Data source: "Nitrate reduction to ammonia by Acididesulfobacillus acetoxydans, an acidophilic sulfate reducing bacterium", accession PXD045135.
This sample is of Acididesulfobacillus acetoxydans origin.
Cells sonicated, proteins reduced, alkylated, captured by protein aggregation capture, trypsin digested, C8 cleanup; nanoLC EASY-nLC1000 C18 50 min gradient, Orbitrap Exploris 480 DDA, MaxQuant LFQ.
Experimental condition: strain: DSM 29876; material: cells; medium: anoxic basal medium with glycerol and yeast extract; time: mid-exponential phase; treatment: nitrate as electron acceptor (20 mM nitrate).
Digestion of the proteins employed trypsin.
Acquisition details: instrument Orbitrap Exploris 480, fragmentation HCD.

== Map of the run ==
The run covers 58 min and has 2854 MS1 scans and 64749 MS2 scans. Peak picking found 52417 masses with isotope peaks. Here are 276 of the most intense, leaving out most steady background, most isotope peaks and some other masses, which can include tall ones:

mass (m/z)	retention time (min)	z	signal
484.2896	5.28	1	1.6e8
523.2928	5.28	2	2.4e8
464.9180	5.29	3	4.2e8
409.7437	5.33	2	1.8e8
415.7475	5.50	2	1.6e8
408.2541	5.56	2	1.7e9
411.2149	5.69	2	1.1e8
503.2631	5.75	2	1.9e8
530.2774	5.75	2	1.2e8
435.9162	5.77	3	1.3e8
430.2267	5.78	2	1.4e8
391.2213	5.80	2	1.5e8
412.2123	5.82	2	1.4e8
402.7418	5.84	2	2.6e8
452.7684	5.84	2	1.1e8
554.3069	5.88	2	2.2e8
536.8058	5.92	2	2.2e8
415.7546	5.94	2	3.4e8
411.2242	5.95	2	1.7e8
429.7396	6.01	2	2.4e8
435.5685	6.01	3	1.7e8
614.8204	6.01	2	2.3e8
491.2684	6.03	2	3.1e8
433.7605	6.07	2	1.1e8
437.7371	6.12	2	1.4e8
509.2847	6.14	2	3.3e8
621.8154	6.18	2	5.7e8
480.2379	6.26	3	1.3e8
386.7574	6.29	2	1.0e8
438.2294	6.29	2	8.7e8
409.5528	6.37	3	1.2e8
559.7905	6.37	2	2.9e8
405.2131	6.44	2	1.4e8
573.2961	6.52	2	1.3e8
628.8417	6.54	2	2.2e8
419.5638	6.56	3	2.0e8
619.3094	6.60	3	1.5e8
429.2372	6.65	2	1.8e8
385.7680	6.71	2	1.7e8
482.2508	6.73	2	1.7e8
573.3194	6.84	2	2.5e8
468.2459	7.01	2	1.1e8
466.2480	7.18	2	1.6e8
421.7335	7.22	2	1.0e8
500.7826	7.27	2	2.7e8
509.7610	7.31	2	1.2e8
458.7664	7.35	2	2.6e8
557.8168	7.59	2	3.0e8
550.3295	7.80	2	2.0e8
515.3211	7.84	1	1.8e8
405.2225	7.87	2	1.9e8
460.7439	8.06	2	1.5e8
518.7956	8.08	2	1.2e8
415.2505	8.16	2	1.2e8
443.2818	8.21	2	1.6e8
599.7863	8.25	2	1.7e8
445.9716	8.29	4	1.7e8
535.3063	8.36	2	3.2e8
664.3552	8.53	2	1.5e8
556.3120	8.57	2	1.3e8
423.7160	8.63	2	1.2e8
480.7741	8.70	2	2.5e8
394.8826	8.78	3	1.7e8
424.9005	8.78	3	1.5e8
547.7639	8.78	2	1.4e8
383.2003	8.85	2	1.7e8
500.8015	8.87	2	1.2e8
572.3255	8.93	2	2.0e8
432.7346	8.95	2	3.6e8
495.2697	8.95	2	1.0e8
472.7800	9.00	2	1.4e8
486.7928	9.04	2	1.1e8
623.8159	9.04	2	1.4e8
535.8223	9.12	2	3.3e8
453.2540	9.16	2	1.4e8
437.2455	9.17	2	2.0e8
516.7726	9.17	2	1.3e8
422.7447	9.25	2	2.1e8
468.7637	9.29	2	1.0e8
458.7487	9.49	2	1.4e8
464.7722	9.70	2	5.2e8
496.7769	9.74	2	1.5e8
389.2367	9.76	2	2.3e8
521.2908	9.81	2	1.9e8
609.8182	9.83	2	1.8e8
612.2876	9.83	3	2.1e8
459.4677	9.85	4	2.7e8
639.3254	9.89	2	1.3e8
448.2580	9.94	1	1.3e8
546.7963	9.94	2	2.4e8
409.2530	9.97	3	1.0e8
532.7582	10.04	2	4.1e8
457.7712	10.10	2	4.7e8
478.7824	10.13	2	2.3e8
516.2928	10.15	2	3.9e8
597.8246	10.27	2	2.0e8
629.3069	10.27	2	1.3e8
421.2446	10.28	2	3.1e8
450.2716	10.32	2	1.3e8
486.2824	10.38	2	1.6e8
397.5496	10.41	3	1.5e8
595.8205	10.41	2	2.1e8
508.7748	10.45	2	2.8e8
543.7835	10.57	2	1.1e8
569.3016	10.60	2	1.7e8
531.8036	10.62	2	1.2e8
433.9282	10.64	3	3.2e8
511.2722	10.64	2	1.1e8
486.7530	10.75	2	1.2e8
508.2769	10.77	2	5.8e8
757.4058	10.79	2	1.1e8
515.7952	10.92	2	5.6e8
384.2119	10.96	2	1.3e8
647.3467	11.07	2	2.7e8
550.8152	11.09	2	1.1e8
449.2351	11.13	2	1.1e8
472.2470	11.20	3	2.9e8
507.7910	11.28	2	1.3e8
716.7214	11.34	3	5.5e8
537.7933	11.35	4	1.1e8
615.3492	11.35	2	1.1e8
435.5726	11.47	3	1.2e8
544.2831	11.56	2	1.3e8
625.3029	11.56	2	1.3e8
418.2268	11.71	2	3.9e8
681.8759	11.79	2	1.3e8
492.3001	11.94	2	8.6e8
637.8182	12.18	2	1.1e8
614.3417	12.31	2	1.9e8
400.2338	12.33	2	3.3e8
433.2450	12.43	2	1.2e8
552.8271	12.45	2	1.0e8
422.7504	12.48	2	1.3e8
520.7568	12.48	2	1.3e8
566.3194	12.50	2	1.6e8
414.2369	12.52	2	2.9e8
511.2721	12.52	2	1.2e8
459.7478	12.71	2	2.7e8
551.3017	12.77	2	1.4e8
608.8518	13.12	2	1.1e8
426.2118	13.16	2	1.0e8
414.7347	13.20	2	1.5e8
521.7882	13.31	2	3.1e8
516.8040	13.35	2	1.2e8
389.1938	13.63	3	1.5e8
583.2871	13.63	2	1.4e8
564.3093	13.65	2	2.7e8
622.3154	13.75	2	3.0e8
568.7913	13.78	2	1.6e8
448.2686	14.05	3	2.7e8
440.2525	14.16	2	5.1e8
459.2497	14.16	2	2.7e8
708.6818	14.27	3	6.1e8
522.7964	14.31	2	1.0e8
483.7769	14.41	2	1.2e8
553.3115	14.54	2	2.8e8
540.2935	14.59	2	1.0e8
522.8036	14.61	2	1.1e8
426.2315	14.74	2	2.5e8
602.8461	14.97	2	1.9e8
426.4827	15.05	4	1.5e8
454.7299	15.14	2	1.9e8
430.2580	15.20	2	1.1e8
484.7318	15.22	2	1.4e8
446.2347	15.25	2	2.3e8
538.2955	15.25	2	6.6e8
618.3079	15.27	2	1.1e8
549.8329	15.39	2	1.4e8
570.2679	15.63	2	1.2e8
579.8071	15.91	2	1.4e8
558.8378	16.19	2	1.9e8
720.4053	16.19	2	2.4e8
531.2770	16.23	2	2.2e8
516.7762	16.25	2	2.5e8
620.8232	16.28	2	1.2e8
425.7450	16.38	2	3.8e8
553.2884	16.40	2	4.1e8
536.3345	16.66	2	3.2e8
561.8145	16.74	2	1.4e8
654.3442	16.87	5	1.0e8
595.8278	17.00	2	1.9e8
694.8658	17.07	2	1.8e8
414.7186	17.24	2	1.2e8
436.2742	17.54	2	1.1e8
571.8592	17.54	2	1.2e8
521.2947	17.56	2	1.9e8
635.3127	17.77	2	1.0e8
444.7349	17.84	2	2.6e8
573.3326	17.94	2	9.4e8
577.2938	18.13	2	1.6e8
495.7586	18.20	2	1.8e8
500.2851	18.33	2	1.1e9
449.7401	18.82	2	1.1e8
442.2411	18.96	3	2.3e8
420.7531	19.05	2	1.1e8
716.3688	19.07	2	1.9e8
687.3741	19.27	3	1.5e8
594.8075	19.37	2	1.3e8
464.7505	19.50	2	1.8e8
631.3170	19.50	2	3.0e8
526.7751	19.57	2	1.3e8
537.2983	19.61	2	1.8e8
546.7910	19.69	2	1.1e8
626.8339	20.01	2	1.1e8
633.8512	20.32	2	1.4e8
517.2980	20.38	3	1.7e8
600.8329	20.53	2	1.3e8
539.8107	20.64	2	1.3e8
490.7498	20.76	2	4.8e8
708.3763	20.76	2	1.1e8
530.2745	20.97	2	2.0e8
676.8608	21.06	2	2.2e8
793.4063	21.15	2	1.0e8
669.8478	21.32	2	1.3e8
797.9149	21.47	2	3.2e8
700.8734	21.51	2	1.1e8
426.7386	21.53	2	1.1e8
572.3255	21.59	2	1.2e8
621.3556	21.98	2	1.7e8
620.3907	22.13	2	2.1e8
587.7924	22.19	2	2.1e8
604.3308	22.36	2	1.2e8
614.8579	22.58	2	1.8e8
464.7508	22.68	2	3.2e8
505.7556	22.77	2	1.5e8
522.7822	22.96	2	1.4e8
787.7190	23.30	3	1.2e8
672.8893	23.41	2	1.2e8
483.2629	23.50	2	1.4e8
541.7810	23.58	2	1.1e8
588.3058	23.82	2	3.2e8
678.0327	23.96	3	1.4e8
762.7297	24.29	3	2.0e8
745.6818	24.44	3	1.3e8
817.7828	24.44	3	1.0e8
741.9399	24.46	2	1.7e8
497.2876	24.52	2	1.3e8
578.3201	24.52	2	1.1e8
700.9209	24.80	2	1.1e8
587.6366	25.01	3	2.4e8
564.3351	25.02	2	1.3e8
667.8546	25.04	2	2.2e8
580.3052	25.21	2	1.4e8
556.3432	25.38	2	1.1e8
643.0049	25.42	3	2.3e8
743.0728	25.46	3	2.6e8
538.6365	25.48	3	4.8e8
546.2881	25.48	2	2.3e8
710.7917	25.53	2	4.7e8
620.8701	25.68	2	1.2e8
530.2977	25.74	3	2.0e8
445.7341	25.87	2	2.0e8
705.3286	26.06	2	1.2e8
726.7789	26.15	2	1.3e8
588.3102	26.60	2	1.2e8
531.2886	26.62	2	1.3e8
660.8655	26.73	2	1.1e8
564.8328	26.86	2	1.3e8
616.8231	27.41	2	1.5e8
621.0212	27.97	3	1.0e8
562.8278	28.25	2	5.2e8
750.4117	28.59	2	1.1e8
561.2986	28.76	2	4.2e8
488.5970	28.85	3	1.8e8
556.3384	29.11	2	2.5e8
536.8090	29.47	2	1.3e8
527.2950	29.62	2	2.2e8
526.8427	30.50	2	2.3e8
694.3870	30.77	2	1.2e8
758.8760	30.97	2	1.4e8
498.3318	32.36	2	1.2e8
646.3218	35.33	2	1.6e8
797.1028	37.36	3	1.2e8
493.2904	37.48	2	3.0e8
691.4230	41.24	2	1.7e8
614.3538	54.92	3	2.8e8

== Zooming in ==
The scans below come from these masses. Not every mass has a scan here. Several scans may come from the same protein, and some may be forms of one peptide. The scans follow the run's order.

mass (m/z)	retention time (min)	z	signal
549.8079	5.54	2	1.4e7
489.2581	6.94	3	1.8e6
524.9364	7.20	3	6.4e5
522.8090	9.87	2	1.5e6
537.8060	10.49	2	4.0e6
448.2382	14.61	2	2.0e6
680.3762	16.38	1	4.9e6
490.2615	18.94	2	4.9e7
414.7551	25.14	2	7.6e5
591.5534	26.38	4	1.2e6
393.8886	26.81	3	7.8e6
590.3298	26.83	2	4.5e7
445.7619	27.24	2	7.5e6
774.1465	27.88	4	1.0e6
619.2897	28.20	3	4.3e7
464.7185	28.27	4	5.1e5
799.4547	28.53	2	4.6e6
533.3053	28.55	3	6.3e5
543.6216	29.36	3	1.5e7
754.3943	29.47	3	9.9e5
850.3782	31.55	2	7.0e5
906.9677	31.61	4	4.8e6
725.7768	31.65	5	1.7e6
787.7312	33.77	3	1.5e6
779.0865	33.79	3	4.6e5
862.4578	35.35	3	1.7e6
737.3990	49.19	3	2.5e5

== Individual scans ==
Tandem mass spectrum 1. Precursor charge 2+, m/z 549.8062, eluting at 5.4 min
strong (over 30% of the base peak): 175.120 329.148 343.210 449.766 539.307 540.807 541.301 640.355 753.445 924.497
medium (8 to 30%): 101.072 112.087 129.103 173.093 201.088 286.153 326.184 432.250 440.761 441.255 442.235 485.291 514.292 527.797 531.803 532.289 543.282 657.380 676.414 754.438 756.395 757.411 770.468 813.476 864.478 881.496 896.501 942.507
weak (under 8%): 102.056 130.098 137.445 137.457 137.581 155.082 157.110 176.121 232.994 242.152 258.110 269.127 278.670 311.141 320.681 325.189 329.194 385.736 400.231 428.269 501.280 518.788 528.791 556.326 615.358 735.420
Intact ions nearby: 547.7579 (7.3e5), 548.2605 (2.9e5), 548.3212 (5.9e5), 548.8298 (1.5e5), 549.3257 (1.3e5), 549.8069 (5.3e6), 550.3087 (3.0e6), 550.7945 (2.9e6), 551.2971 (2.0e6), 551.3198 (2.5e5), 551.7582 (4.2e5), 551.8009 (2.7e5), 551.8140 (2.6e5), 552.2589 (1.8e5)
What each peak is:
175.120 → y1 +R
343.210 → y3 +PA
556.326 → y5 +GR
278.670 → y5 2+
657.380 → y6 +T
329.194 → y6 2+
770.468 → y7 +L
385.736 → y7 2+
449.766 → y8 2+ +Q
514.292 → y9 2+ +E
201.088 → b2 +AE
329.148 → b3 +Q
442.235 → b4 +L
543.282 → b5 +T
756.395 → b7 +GR
924.497 → b9 +PA
157.110 → y1-H2O
326.184 → y3-NH3
539.307 → y5-NH3
640.355 → y6-NH3
320.681 → y6-NH3 2+
753.445 → y7-NH3
881.496 → y8-NH3
440.761 → y8-H2O 2+
441.255 → y8-NH3 2+
173.093 → a2
896.501 → a9
540.807 → parent-H2O 2+
541.301 → parent-NH3 2+
242.152 → int QL
258.110 → int EQ
101.072 → imm. Q
102.056 → imm. E
112.087 → imm. R-NH3
176.121 → y1 M+1
Call: AEQLTGRPAR
Est. probability: 0.99

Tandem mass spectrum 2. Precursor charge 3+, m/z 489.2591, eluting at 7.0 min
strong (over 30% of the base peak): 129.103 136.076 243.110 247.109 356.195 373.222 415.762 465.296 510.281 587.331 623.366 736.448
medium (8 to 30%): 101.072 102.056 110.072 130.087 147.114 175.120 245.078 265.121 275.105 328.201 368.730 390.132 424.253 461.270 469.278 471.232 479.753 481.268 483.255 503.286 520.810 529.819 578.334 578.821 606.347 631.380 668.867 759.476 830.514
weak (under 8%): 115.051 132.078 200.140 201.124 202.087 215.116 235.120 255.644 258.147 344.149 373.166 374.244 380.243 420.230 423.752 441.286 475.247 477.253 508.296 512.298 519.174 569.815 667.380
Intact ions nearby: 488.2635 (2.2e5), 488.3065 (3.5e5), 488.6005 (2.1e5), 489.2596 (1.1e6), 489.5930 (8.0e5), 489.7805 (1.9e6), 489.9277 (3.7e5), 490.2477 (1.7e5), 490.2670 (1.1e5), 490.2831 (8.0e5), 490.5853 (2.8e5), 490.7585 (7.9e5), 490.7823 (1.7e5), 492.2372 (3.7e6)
What each peak is:
147.114 → y1 +K
374.244 → y3 +VQ
503.286 → y4 +E
631.380 → y5 +K
759.476 → y6 +K
380.243 → y6 2+
830.514 → y7 +A
415.762 → y7 2+
465.296 → y8 2+ +V
529.819 → y9 2+ +E
587.331 → y10 2+ +D
668.867 → y11 2+ +Y
129.103 → y1-H2O
130.087 → y1-NH3
258.147 → y2-NH3
520.810 → y9-H2O 2+
578.821 → y10-NH3 2+
275.105 → b2-H2O
390.132 → b3-H2O
519.174 → b4-H2O
102.056 → a1
265.121 → a2
483.255 → parent-H2O 3+
344.149 → int DEV
101.072 → imm. Q
136.076 → imm. Y
Call: EYDEVAKKEVQK
Est. probability: 0.99
Probably mixed in: GGQLIHPTR [z=2] - b2 115.051, y1 175.120, b3 243.110, b4 356.195, y3 373.222, b5 469.278, y4 510.281, y5 623.366, y6 736.448

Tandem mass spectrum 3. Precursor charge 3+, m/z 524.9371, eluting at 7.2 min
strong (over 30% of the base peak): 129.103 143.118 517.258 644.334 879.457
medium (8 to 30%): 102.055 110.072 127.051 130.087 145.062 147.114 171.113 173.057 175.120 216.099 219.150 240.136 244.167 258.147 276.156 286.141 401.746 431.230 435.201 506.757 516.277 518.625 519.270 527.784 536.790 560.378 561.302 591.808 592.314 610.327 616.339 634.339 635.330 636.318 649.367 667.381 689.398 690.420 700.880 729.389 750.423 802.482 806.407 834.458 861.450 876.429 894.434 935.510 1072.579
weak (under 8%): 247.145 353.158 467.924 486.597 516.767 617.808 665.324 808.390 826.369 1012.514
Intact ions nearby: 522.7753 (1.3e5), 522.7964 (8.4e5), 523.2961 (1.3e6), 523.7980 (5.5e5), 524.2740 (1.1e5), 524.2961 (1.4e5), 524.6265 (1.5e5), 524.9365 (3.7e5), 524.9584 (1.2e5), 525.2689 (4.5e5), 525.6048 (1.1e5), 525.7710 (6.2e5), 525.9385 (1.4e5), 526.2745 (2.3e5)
What each peak is:
147.114 → y1 +K
276.156 → y2 +E
634.339 → y5 +TKE
834.458 → y7 +SI
935.510 → y8 +T
1072.579 → y9 +H
536.790 → y9 2+
644.334 → y11 2+ +SQ
700.880 → y12 2+ +L
729.389 → y13 2+ +G
486.597 → y13 3+
173.057 → b2 +DG
286.141 → b3 +L
826.369 → b8
129.103 → y1-H2O
130.087 → y1-NH3
516.277 → y4-NH3
616.339 → y5-H2O
527.784 → y9-H2O 2+
591.808 → y10-H2O 2+
592.314 → y10-NH3 2+
635.330 → y11-H2O 2+
145.062 → a2
258.147 → a3
353.158 → int SQH
102.055 → imm. E
110.072 → imm. H
Call: DGLSQHTSITKEEK
Est. probability: 0.99

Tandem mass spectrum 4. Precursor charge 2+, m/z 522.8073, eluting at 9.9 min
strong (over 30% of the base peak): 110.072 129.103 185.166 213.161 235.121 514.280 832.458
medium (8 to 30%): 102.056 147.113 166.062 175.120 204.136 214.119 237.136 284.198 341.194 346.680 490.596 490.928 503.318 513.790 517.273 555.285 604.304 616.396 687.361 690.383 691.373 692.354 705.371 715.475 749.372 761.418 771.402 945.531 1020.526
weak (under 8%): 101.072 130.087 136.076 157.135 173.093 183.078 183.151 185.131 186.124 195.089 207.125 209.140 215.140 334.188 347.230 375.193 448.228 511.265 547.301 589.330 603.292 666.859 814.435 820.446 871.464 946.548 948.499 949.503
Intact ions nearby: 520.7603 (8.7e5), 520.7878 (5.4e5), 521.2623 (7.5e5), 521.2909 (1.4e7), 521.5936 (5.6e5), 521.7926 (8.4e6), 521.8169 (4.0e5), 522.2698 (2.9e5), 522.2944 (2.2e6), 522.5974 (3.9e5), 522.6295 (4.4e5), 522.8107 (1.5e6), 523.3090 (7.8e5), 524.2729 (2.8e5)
What each peak is:
147.113 → y1 +K
347.230 → y3 +SL
589.330 → y5 +NQ
690.383 → y6 +T
761.418 → y7 +A
832.458 → y8 +A
945.531 → y9 +L
213.161 → b2 +VL
284.198 → b3 +A
129.103 → y1-H2O
130.087 → y1-NH3
814.435 → y8-H2O
185.166 → a2
101.072 → imm. Q
Call: VLAATNQSLK
Est. probability: 0.99

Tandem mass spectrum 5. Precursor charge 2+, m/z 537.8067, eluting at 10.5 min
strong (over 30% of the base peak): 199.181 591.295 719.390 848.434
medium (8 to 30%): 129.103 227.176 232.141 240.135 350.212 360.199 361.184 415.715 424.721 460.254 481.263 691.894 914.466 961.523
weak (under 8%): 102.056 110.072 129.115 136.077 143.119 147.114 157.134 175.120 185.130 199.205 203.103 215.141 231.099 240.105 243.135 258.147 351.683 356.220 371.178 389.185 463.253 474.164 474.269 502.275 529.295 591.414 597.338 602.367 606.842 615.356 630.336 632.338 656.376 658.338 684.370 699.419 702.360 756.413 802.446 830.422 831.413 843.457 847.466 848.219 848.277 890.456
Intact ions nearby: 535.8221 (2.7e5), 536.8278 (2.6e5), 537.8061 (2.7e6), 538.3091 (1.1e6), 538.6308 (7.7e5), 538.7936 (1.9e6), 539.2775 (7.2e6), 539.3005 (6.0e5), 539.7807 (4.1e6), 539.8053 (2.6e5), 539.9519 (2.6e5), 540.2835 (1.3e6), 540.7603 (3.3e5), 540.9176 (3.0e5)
What each peak is:
175.120 → y1 +R
232.141 → y2 +G
361.184 → y3 +E
460.254 → y4 +V
591.295 → y5 +M
719.390 → y6 +K
360.199 → y6 2+
848.434 → y7 +E
424.721 → y7 2+
961.523 → y8 +I
481.263 → y8 2+
227.176 → b2 +II
356.220 → b3 +E
615.356 → b5 +KM
702.360 → y6-NH3
351.683 → y6-NH3 2+
830.422 → y7-H2O
831.413 → y7-NH3
415.715 → y7-H2O 2+
199.181 → a2
529.295 → parent-NH3 2+
215.141 → int IE-CO
240.135 → int EK-H2O
243.135 → int IE
258.147 → int EK
371.178 → int EKM-H2O
389.185 → int EKM
502.275 → int IEKM
102.056 → imm. E
129.115 → imm. R
Call: IIEKMVEGR
Est. probability: 0.99
Probably mixed in: TEAVIERDPKLEGR [z=3] - b2 231.099, y4 474.269, y5 602.367, y6 699.419, b8 914.466

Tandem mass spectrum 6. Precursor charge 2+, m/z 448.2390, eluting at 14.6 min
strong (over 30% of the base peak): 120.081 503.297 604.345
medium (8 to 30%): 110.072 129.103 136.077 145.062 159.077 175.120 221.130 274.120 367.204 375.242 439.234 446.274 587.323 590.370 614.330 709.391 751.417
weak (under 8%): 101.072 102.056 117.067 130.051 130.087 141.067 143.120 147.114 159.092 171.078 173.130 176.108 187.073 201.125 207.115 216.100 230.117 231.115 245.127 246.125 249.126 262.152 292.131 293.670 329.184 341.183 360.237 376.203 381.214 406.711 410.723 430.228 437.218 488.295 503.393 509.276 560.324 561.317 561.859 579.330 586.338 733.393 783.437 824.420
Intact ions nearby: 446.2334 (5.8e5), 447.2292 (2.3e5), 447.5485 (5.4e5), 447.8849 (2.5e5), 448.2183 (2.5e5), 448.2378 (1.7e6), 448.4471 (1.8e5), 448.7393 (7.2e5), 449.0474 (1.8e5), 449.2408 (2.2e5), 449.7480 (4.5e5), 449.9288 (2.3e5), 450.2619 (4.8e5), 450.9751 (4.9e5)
What each peak is:
175.120 → y1 +R
262.152 → y2 +S
446.274 → y4 +AL
503.297 → y5 +G
604.345 → y6 +T
751.417 → y7 +F
145.062 → b2 +GS
292.131 → b3 +F
245.127 → y2-NH3
586.338 → y6-H2O
587.323 → y6-NH3
293.670 → y6-H2O 2+
367.204 → y7-H2O 2+
410.723 → y8-H2O 2+
274.120 → b3-H2O
117.067 → a2
439.234 → parent-H2O 2+
141.067 → int TG-H2O
159.077 → int TG
173.130 → int LS-CO
201.125 → int LS
221.130 → int FT-CO
230.117 → int TGA
231.115 → int FT-H2O
249.126 → int FT
329.184 → int GALS
120.081 → imm. F
Call: GSFTGALSR
Est. probability: 0.99

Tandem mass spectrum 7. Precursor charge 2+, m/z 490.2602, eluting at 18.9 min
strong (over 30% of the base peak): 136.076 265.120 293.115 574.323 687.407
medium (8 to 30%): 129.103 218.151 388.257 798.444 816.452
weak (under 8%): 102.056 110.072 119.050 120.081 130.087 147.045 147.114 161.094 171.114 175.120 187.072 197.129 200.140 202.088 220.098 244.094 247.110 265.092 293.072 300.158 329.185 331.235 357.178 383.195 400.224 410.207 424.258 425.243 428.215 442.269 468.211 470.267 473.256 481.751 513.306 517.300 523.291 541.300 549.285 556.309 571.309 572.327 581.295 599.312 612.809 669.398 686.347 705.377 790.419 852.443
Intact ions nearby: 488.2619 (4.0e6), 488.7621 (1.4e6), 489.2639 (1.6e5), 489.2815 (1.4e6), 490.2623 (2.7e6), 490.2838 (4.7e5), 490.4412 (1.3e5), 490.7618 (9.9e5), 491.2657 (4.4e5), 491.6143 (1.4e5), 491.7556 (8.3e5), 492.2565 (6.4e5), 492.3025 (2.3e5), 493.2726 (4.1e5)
What each peak is:
147.114 → y1 +K
218.151 → y2 +A
331.235 → y3 +L
388.257 → y4 +G
517.300 → y5 +E
574.323 → y6 +G
687.407 → y7 +L
816.452 → y8 +E
293.115 → b2 +YE
129.103 → y1-H2O
130.087 → y1-NH3
200.140 → y2-H2O
556.309 → y6-H2O
669.398 → y7-H2O
798.444 → y8-H2O
265.120 → a2
481.751 → parent-NH3 2+
171.114 → int LG
187.072 → int GE
244.094 → int GEG
300.158 → int ELG
357.178 → int LGEG
102.056 → imm. E
136.076 → imm. Y
Call: YELGEGLAK
Est. probability: 0.99

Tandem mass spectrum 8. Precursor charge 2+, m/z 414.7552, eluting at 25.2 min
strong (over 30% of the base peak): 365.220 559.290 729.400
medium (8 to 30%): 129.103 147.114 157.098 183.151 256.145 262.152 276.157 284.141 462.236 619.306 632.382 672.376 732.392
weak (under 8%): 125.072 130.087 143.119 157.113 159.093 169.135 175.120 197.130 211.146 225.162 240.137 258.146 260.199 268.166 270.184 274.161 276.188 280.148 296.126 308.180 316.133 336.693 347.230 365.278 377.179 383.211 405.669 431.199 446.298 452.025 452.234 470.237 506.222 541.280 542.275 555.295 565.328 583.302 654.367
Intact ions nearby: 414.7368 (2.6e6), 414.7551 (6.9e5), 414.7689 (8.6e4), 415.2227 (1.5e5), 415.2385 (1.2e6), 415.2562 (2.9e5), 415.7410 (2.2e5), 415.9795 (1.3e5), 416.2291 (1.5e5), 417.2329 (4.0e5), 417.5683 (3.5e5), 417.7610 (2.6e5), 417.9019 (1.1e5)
What each peak is:
147.114 → y1 +K
260.199 → y2 +L
347.230 → y3 +S
446.298 → y4 +V
632.382 → y5 +W
365.220 → y6 2+ +P
197.130 → b2 +VP
383.211 → b3 +W
129.103 → y1-H2O
130.087 → y1-NH3
308.180 → y5-NH3 2+
169.135 → a2
159.093 → imm. W
Call: VPWVSLK
Est. probability: 0.99
Probably mixed in: VGLPWEK [z=2] - b2 157.098, b3 270.184, y2 276.157, y3 462.236, y4 559.290, y5 672.376, y6 729.400

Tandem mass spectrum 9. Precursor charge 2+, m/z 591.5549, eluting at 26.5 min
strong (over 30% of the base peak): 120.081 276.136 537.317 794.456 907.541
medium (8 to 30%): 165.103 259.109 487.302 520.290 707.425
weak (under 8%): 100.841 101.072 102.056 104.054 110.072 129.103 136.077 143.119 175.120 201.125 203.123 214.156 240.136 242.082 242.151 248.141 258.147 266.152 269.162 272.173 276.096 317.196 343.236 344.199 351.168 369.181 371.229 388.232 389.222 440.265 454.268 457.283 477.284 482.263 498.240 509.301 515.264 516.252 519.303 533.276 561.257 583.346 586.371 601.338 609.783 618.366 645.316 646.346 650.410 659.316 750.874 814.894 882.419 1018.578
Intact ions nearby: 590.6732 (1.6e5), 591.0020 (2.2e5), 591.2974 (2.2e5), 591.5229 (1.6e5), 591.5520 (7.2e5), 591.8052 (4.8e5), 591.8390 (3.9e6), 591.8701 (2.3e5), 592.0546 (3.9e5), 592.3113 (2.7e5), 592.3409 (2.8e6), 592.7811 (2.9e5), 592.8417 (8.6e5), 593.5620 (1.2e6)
What each peak is: -
Call: none found
Seems to contain ions of: FQLSGIPPAPR [z=2] - y1 175.120, y2 272.173, b2 276.136, y4 440.265, b5 533.276, y5 537.317, y7 707.425, y8 794.456, y9 907.541

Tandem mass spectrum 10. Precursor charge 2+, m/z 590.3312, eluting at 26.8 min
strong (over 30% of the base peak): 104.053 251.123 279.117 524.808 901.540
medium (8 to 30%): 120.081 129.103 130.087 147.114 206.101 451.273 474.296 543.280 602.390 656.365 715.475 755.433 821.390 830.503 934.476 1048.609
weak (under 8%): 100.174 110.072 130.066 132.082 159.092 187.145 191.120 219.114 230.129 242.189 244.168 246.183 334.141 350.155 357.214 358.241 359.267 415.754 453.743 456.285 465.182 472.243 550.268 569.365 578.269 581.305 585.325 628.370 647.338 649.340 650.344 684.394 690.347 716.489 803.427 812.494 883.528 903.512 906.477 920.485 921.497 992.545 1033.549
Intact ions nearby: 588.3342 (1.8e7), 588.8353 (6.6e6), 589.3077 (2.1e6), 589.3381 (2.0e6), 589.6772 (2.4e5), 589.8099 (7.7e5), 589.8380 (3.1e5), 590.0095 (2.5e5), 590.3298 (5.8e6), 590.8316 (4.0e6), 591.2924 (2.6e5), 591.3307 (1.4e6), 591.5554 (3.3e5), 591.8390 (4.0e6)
What each peak is:
147.114 → y1 +K
246.183 → y2 +V
359.267 → y3 +I
474.296 → y4 +D
602.390 → y5 +K
715.475 → y6 +L
358.241 → y6 2+
830.503 → y7 +D
415.754 → y7 2+
901.540 → y8 +A
451.273 → y8 2+
1048.609 → y9 +F
524.808 → y9 2+
279.117 → b2 +MF
350.155 → b3 +A
465.182 → b4 +D
578.269 → b5 +L
821.390 → b7 +KD
934.476 → b8 +I
1033.549 → b9 +V
129.103 → y1-H2O
130.087 → y1-NH3
456.285 → y4-H2O
812.494 → y7-H2O
883.528 → y8-H2O
251.123 → a2
550.268 → a5
906.477 → a8
191.120 → int FA-CO
219.114 → int FA
242.189 → int LK
334.141 → int FAD
357.214 → int DLK
472.243 → int DLKD
104.053 → imm. M
120.081 → imm. F
Call: MFADLKDIVK
Est. probability: 0.99

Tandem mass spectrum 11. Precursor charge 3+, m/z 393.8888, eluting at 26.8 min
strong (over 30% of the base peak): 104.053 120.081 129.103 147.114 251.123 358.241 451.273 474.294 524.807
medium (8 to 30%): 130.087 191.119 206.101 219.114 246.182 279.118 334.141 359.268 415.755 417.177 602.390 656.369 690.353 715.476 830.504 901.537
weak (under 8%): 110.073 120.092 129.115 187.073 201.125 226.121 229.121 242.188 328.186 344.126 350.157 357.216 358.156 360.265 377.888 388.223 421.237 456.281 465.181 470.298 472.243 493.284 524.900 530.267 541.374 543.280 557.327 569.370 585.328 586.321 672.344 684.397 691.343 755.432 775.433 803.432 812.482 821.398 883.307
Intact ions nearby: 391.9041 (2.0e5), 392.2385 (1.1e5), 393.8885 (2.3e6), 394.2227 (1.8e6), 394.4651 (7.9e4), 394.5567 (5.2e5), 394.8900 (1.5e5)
Same neutral mass as scan 10, in a different charge state and at about the same time. The peaks in common include that scan's y5, y6, y6 2+, y7, y7 2+, y8, y8 2+ and y9 2+.
What each peak is:
147.114 → y1 +K
246.182 → y2 +V
359.268 → y3 +I
474.294 → y4 +D
602.390 → y5 +K
715.476 → y6 +L
358.241 → y6 2+
830.504 → y7 +D
415.755 → y7 2+
901.537 → y8 +A
451.273 → y8 2+
524.807 → y9 2+ +F
279.118 → b2 +MF
350.157 → b3 +A
465.181 → b4 +D
821.398 → b7 +LKD
129.103 → y1-H2O
130.087 → y1-NH3
456.281 → y4-H2O
251.123 → a2
187.073 → int AD
191.119 → int FA-CO
201.125 → int DL-CO
219.114 → int FA
229.121 → int DL
242.188 → int LK
328.186 → int DIV
334.141 → int FAD
357.216 → int DLK
470.298 → int LKDI
472.243 → int DLKD
104.053 → imm. M
120.081 → imm. F
Call: MFADLKDIVK
Est. probability: 0.99

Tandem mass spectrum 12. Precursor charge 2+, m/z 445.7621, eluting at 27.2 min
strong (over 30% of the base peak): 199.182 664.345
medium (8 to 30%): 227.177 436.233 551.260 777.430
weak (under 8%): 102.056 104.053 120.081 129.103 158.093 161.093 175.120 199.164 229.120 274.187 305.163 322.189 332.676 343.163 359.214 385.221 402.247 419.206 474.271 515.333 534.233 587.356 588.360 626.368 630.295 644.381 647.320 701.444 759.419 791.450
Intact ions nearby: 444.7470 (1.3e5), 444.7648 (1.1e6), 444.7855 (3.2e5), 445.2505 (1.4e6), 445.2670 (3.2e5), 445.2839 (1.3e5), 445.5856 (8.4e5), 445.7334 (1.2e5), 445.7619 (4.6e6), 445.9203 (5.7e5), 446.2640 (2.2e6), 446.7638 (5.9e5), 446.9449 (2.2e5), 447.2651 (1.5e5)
What each peak is:
175.120 → y1 +R
322.189 → y2 +F
436.233 → y3 +N
551.260 → y4 +D
664.345 → y5 +L
332.676 → y5 2+
777.430 → y6 +L
227.177 → b2 +LL
158.093 → y1-NH3
305.163 → y2-NH3
419.206 → y3-NH3
534.233 → y4-NH3
647.320 → y5-NH3
759.419 → y6-H2O
199.182 → a2
229.120 → int LD
343.163 → int LDN
120.081 → imm. F
Call: LLLDNFR
Est. probability: 0.99
Probably mixed in: MKVPSFELQVR [z=3] - y2 274.187, b3 359.214, y3 402.247, y4 515.333, y5 644.381, y6 791.450

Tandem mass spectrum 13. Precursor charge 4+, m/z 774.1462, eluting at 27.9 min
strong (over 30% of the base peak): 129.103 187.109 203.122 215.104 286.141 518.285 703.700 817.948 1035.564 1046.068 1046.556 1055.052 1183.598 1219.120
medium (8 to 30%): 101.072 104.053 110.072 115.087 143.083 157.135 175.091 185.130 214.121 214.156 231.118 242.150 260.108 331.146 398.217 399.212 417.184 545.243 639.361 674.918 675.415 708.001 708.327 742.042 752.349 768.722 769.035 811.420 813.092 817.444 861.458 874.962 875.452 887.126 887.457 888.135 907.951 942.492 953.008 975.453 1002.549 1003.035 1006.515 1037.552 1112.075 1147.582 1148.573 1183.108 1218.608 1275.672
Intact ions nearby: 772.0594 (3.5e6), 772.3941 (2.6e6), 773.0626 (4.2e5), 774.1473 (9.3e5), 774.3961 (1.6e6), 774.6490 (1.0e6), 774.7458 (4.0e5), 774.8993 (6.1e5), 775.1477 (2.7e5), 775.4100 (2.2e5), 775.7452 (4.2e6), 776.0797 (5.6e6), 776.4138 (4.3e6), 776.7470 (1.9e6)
What each peak is:
398.217 → y3 +HNK
639.361 → y5 +LQ
1035.564 → y9
518.285 → y9 2+
811.420 → y14 2+
942.492 → y16 2+ +YV
1006.515 → y17 2+ +Q
1055.052 → y18 2+ +P
703.700 → y18 3+
1112.075 → y19 2+ +N
1147.582 → y20 2+ +A
1183.108 → y21 2+ +A
1218.608 → y22 2+ +A
215.104 → b2 +DV
286.141 → b3 +A
417.184 → b4 +M
545.243 → b5 +Q
129.103 → y1-H2O
1219.120 → b23-H2O 2+
187.109 → a2
115.087 → int AA-CO
143.083 → int AA
157.135 → int IA-CO
185.130 → int IA
214.121 → int AAA
214.156 → int QI-CO
242.150 → int QI
260.108 → int MQ
331.146 → int AMQ
101.072 → imm. Q
104.053 → imm. M
110.072 → imm. H
Call: DVAMQIAAANPQYVSREDVPAEVLQHNK
Est. probability: 0.99

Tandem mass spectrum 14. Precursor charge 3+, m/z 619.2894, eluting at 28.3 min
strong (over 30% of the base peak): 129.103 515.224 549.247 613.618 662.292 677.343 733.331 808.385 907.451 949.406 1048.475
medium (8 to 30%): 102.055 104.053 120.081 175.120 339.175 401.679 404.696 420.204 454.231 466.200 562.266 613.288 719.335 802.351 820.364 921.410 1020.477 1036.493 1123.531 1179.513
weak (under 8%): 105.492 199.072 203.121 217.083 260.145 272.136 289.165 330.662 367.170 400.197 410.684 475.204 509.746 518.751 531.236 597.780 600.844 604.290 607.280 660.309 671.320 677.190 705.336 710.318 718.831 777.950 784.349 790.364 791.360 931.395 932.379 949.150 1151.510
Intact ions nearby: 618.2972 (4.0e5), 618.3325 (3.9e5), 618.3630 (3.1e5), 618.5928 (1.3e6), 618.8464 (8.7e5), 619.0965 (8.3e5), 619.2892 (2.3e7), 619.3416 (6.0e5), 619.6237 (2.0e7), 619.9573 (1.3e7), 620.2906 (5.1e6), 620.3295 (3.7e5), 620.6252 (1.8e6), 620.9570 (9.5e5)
What each peak is:
175.120 → y1 +R
289.165 → y2 +N
420.204 → y3 +M
549.247 → y4 +E
677.343 → y5 +K
339.175 → y5 2+
808.385 → y6 +M
404.696 → y6 2+
907.451 → y7 +V
454.231 → y7 2+
1036.493 → y8 +E
518.751 → y8 2+
1123.531 → y9 +S
562.266 → y9 2+
597.780 → y10 2+ +A
671.320 → y11 2+ +F
400.197 → b3 +RQD
515.224 → b4 +D
662.292 → b5 +F
733.331 → b6 +A
367.170 → b6 2+
820.364 → b7 +S
410.684 → b7 2+
949.406 → b8 +E
475.204 → b8 2+
1048.475 → b9 +V
1179.513 → b10 +M
718.831 → b12 2+ +KE
784.349 → b13 2+ +M
272.136 → y2-NH3
531.236 → y4-H2O
660.309 → y5-NH3
330.662 → y5-NH3 2+
790.364 → y6-H2O
791.360 → y6-NH3
509.746 → y8-H2O 2+
802.351 → b7-H2O
401.679 → b7-H2O 2+
931.395 → b8-H2O
932.379 → b8-NH3
466.200 → b8-H2O 2+
710.318 → b12-NH3 2+
705.336 → a6
921.410 → a8
1020.477 → a9
613.288 → parent-H2O 3+
613.618 → parent-NH3 3+
199.072 → int SE-H2O
217.083 → int SE
260.145 → int MK
102.055 → imm. E
104.053 → imm. M
120.081 → imm. F
719.335 → b12 2+ M+1
Call: RQDDFASEVMKEMNR
Est. probability: 0.99

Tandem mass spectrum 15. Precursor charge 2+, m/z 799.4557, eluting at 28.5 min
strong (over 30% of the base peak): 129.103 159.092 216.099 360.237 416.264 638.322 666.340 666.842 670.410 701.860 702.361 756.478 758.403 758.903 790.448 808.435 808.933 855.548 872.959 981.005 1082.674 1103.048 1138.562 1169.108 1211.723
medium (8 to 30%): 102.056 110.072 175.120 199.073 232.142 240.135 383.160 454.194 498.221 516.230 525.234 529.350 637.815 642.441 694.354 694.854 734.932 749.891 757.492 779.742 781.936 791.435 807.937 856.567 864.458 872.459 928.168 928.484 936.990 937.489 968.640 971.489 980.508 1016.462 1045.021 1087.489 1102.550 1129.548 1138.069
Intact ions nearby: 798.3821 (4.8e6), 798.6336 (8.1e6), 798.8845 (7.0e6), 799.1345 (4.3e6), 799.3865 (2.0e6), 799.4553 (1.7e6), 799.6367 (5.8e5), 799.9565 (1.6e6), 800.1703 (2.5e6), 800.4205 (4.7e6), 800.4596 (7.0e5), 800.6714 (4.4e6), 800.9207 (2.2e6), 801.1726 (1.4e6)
What each peak is:
175.120 → y1 +R
416.264 → y4 +AVA
529.350 → y5 +I
642.441 → y6 +L
756.478 → y7 +N
855.548 → y8 +V
968.640 → y9 +L
1082.674 → y10 +N
1211.723 → y11 +E
670.410 → y12 2+ +K
734.932 → y13 2+ +E
516.230 → b4
498.221 → b4-H2O
102.056 → a1
790.448 → parent-H2O 2+
Call: EEKENLVNLIAVAR
Est. probability: 0.99

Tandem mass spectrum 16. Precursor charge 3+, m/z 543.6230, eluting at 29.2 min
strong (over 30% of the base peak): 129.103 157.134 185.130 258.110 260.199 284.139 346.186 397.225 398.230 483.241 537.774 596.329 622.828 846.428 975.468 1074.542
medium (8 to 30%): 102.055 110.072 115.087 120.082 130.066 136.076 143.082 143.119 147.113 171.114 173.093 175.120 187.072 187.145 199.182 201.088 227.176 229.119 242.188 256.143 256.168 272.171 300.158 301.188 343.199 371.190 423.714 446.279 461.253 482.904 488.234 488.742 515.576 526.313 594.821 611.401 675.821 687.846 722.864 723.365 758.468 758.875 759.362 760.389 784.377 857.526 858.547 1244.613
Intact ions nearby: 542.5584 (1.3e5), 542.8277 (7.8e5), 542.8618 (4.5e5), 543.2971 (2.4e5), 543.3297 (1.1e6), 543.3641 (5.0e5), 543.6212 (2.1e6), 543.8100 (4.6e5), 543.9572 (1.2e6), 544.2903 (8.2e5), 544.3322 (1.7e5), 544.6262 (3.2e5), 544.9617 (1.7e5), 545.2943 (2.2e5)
What each peak is:
175.120 → y1 +R
346.186 → y4 +GGG
483.241 → y5 +H
596.329 → y6 +I
846.428 → y8 +SY
423.714 → y8 2+
975.468 → y9 +E
488.234 → y9 2+
1074.542 → y10 +V
537.774 → y10 2+
622.828 → y12 2+ +GL
722.864 → y14 2+ +AE
185.130 → b2 +IA
256.168 → b3 +A
157.134 → a2
115.087 → int AA-CO
143.082 → int AA
143.119 → int GL-CO
171.114 → int GL
173.093 → int AE-CO
187.072 → int EG
201.088 → int AE
229.119 → int VE
258.110 → int AEG
300.158 → int EGL
102.055 → imm. E
110.072 → imm. H
136.076 → imm. Y
723.365 → y14 2+ M+1
Call: IAAEGLVESYIHGGGR
Est. probability: 0.99

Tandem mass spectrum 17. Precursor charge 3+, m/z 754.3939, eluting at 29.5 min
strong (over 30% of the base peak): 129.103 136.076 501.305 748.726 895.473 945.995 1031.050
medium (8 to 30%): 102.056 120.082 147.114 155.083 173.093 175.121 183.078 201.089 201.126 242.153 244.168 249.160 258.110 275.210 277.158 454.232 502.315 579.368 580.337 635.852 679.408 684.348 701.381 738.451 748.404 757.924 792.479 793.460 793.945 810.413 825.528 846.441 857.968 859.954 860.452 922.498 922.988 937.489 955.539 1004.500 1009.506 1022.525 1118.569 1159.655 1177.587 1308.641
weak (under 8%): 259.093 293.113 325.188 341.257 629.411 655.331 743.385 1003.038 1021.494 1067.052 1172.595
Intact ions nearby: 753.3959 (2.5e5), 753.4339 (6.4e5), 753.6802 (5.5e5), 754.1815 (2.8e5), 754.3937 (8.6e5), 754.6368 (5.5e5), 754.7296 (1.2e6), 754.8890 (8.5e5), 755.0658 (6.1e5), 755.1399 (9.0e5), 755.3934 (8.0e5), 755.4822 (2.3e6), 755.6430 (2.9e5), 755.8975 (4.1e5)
What each peak is:
579.368 → y4
792.479 → y6 +NV
955.539 → y7 +Y
810.413 → y12 2+
859.954 → y13 2+ +V
895.473 → y14 2+ +A
945.995 → y15 2+ +T
1031.050 → y17 2+ +GL
201.089 → b2 +EA
258.110 → b3 +G
937.489 → y15-NH3 2+
183.078 → b2-H2O
454.232 → b5-H2O
102.056 → a1
173.093 → a2
748.726 → parent-NH3 3+
242.153 → int AGL
341.257 → int VIK
136.076 → imm. Y
860.452 → y13 2+ M+1
Call: EAGLTAVERDTYYNVIKRY
Est. probability: 0.99

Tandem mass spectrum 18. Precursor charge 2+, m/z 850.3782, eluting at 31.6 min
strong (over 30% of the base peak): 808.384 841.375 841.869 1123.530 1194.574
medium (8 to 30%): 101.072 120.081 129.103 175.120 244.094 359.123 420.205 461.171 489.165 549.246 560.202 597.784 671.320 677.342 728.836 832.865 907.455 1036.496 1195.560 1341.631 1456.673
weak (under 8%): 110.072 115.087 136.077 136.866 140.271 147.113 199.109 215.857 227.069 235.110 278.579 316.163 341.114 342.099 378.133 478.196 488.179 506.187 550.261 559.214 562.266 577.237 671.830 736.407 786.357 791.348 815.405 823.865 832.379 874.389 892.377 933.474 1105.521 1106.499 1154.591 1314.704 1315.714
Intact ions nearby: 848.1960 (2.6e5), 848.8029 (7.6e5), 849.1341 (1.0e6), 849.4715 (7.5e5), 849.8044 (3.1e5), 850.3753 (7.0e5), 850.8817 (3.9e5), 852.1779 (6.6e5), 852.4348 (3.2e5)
Against scan 14, this peptide measures about 156.10 Da lighter. Recurring here: that scan's y5, y6, y7, y8, y9, y9 2+, y10 2+ and y11 2+. Shifted by that mass: scan 14's b3 to 244.094 (b2 here), b4 to 359.123 (b3 here), b5 to 506.187 (b4 here), b6 to 577.237 (b5 here), b9 to 892.377 (b8 here).
What each peak is:
175.120 → y1 +R
420.205 → y3 +MN
549.246 → y4 +E
677.342 → y5 +K
808.384 → y6 +M
907.455 → y7 +V
1036.496 → y8 +E
1123.530 → y9 +S
562.266 → y9 2+
1194.574 → y10 +A
597.784 → y10 2+
1341.631 → y11 +F
671.320 → y11 2+
1456.673 → y12 +D
728.836 → y12 2+
786.357 → y13 2+ +D
244.094 → b2 +QD
359.123 → b3 +D
506.187 → b4 +F
577.237 → b5 +A
892.377 → b8 +SEV
791.348 → y6-NH3
1105.521 → y9-H2O
1106.499 → y9-NH3
227.069 → b2-NH3
341.114 → b3-H2O
342.099 → b3-NH3
488.179 → b4-H2O
489.165 → b4-NH3
559.214 → b5-H2O
560.202 → b5-NH3
101.072 → a1
478.196 → a4
841.375 → parent-H2O 2+
841.869 → parent-NH3 2+
378.133 → int DDF
120.081 → imm. F
Call: QDDFASEVMKEMNR
Est. probability: 0.99

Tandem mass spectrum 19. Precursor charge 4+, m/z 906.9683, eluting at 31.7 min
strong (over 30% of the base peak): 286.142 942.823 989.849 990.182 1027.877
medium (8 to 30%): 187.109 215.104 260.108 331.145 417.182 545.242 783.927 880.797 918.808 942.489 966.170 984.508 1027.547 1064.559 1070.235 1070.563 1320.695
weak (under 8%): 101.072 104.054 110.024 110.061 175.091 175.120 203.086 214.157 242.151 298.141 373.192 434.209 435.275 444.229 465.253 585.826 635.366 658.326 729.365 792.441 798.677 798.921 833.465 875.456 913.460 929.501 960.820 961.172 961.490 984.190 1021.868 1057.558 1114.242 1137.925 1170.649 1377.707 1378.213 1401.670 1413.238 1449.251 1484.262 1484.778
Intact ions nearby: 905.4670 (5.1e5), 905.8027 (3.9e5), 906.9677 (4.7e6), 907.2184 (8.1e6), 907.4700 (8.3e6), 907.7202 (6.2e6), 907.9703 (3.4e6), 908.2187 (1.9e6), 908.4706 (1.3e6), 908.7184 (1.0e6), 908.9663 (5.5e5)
Against scan 13, the neutral mass is about 531.29 Da heavier. Shared peaks include that scan's b2, b3, b4 and b5. Moved by the same mass, divided by the ion's charge: that scan's y3 to 929.501 (y7 here), y5 to 1170.649 (y9 here), y9 2+ to 783.927 (y13 2+ here), y18 2+ to 1320.695 (y22 2+ here), y18 3+ to 880.797 (y22 3+ here).
What each peak is:
175.120 → y1 +R
435.275 → y3 +IF
792.441 → y6 +NKD
929.501 → y7 +H
465.253 → y7 2+
1057.558 → y8 +Q
1170.649 → y9 +L
585.826 → y9 2+
635.366 → y10 2+ +V
783.927 → y13 2+ +PAE
833.465 → y14 2+ +V
1320.695 → y22 2+
880.797 → y22 3+
1377.707 → y23 2+ +N
918.808 → y23 3+
1413.238 → y24 2+ +A
942.489 → y24 3+
966.170 → y25 3+ +A
1484.262 → y26 2+ +A
989.849 → y26 3+
1027.547 → y27 3+ +I
1070.235 → y28 3+ +Q
215.104 → b2 +DV
286.142 → b3 +A
417.182 → b4 +M
545.242 → b5 +Q
658.326 → b6 +I
729.365 → b7 +A
187.109 → a2
175.091 → int AM-CO
203.086 → int AM
214.157 → int QI-CO
242.151 → int QI
260.108 → int MQ
298.141 → int PAE
331.145 → int AMQ
373.192 → int MQI
444.229 → int AMQI
101.072 → imm. Q
104.054 → imm. M
942.823 → y24 3+ M+1
990.182 → y26 3+ M+1
1027.877 → y27 3+ M+1
1070.563 → y28 3+ M+1
1378.213 → y23 2+ M+1
Call: DVAMQIAAANPQYVSREDVPAEVLQHNKDIFR
Est. probability: 0.99

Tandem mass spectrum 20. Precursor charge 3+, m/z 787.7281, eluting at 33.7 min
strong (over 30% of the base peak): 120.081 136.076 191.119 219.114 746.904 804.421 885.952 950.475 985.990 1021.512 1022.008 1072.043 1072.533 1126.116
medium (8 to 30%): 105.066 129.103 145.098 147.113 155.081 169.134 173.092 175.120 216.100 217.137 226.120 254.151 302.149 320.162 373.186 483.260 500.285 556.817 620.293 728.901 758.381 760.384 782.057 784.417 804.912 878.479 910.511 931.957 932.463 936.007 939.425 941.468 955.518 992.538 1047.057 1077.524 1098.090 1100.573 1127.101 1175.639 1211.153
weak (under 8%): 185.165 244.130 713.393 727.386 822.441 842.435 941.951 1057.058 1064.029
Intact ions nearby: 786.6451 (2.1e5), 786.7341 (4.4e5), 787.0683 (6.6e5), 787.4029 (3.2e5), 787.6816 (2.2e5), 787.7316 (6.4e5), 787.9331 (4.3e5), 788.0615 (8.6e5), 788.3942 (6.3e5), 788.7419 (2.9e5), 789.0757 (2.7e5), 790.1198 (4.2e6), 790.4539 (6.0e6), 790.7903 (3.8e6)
What each peak is:
175.120 → y1 +R
500.285 → y4 +PVE
713.393 → y6 +NV
842.435 → y7 +E
955.518 → y8 +L
746.904 → y12 2+
804.421 → y13 2+ +D
885.952 → y14 2+ +Y
950.475 → y15 2+ +E
985.990 → y16 2+ +A
1021.512 → y17 2+ +A
1072.043 → y18 2+ +T
219.114 → b2 +AF
320.162 → b3 +T
483.260 → y4-NH3
941.468 → y15-H2O 2+
941.951 → y15-NH3 2+
302.149 → b3-H2O
373.186 → b4-H2O
191.119 → a2
782.057 → parent-NH3 3+
145.098 → int TA-CO
155.081 → int TA-H2O
173.092 → int TA
226.120 → int TAA-H2O
244.130 → int TAA
120.081 → imm. F
136.076 → imm. Y
1022.008 → y17 2+ M+1
Call: AFTAAEYDYFARLENVPVER
Est. probability: 0.99

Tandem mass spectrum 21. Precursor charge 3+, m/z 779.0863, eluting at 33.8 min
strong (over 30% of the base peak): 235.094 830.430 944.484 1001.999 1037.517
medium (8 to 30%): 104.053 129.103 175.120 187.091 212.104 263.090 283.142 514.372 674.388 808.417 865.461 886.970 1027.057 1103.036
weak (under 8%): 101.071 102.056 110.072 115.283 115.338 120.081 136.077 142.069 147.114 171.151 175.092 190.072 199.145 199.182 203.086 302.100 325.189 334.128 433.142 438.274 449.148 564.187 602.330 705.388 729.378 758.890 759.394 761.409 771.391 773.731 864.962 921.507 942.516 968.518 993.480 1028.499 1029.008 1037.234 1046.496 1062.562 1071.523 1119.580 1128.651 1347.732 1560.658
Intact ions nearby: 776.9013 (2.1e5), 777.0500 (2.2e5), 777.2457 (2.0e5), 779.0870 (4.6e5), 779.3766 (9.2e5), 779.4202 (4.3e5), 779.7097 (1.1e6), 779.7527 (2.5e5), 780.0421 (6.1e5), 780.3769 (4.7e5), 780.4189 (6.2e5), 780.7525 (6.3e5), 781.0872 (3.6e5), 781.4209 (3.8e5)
What each peak is:
147.114 → y1 +K
758.890 → y13 2+
808.417 → y14 2+ +V
864.962 → y15 2+ +L
921.507 → y16 2+ +I
1027.057 → y18 2+ +PN
1062.562 → y19 2+ +A
1119.580 → y20 2+ +N
212.104 → b2 +PN
283.142 → b3 +A
129.103 → y1-H2O
101.071 → imm. Q
102.056 → imm. E
759.394 → y13 2+ M+1
865.461 → y15 2+ M+1
Call: PNAPNILVADDEESVRNLLQK
Est. probability: 0.90

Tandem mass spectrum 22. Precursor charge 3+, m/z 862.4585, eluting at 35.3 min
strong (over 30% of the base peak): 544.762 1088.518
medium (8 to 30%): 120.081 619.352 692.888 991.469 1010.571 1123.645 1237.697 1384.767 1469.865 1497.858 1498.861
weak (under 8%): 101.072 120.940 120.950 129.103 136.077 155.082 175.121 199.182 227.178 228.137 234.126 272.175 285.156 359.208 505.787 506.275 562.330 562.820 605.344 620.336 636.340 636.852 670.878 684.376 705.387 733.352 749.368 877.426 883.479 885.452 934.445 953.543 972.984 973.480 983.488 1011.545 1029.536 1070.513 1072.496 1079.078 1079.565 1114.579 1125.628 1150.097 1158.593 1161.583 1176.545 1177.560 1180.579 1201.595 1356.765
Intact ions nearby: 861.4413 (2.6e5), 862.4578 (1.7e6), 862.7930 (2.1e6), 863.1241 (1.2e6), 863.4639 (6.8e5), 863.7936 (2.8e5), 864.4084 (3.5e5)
What each peak is:
175.121 → y1 +R
272.175 → y2 +P
359.208 → y3 +S
506.275 → y4 +F
749.368 → y6 +EN
877.426 → y8 +GA
934.445 → y9 +G
991.469 → y10 +G
1088.518 → y11 +P
544.762 → y11 2+
1201.595 → y12 +I
227.178 → b2 +IL
953.543 → b8
1010.571 → b9 +G
505.787 → b9 2+
1123.645 → b10 +L
562.330 → b10 2+
1237.697 → b11 +N
619.352 → b11 2+
1384.767 → b12 +F
692.888 → b12 2+
1497.858 → b13 +I
883.479 → b17 2+
1070.513 → y11-H2O
684.376 → b12-NH3 2+
199.182 → a2
1356.765 → a12
1469.865 → a13
155.082 → int PG
228.137 → int LN
285.156 → int GLN
101.072 → imm. Q
120.081 → imm. F
1498.861 → b13 M+1
Call: ILQELREAGLNFIPGGGAENFSPR
Est. probability: 0.99

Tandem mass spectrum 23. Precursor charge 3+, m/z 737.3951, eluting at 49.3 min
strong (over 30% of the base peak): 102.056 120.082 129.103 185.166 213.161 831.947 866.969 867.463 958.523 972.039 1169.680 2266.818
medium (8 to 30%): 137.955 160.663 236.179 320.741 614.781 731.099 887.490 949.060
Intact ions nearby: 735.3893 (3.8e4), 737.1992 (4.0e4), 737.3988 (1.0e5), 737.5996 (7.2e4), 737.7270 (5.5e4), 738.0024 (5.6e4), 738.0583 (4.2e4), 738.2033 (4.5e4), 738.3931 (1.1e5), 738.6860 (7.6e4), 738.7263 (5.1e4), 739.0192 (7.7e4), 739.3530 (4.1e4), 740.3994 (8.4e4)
What each peak is: -
Call: no reliable match

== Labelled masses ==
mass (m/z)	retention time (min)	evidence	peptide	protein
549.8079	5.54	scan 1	AEQLTGRPAR	Diguanylate cyclase (GGDEF) domain protein (A0A8S0XA81)
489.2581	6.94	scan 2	EYDEVAKKEVQK	PrkA serine protein kinase C-terminal domain (A0A8S0XBH5)
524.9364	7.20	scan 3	DGLSQHTSITKEEK	PrkA serine protein kinase C-terminal domain (A0A8S0XBH5)
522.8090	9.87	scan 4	VLAATNQSLK	DNA-binding transcriptional regulator NtrC (A0A8S0Y349)
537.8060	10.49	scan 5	IIEKMVEGR	tsf
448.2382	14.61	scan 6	GSFTGALSR	DNA-binding transcriptional regulator NtrC (A0A8S0Y349)
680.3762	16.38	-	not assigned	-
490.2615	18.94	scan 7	YELGEGLAK	tsf
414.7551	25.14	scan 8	VPWVSLK	mqnE
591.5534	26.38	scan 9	not assigned	-
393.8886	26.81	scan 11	MFADLKDIVK	PrkA serine protein kinase C-terminal domain (A0A8S0XBH5)
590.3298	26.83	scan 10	MFADLKDIVK	PrkA serine protein kinase C-terminal domain (A0A8S0XBH5)
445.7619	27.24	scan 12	LLLDNFR	mqnE
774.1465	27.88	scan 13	DVAMQIAAANPQYVSREDVPAEVLQHNK	tsf
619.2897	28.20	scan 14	RQDDFASEVMKEMNR	tsf
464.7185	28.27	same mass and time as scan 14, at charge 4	RQDDFASEVMKEMNR	tsf
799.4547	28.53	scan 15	EEKENLVNLIAVAR	PrkA serine protein kinase C-terminal domain (A0A8S0XBH5)
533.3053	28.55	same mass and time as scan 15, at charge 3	EEKENLVNLIAVAR	PrkA serine protein kinase C-terminal domain (A0A8S0XBH5)
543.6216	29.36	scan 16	IAAEGLVESYIHGGGR	tsf
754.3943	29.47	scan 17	EAGLTAVERDTYYNVIKRY	mqnE
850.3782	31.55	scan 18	QDDFASEVMKEMNR	tsf
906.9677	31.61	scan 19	DVAMQIAAANPQYVSREDVPAEVLQHNKDIFR	tsf
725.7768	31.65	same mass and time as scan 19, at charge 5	DVAMQIAAANPQYVSREDVPAEVLQHNKDIFR	tsf
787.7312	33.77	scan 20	AFTAAEYDYFARLENVPVER	mqnE
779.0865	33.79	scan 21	PNAPNILVADDEESVRNLLQK	DNA-binding transcriptional regulator NtrC (A0A8S0Y349)
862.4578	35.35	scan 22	ILQELREAGLNFIPGGGAENFSPR	mqnE
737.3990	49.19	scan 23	not assigned	-

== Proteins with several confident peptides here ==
- Scans 2, 3, 10, 11 and 15: 4 peptides of PrkA serine protein kinase C-terminal domain (DEACI_1900, A0A8S0XBH5). These scans cover residues 443-467, 469-480 and 577-586 of its 633 residues.
- Scans 4, 6 and 21: 3 peptides of DNA-binding transcriptional regulator NtrC (DEACI_1548, A0A8S0Y349). These scans cover residues 2-22, 218-226 and 279-288 of its 538 residues.
- Scans 5, 7, 13, 14, 16, 18 and 19: 7 peptides of Elongation factor Ts (tsf, A0A8S0WQD7). These scans cover residues 56-71, 97-128, 140-148 and 194-217 of its 217 residues.
- Scans 8, 12, 17, 20 and 22: 5 peptides of Aminodeoxyfutalosine synthase (mqnE, A0A8S0XBF4). These scans cover residues 135-185, 281-287 and 344-362 of its 362 residues.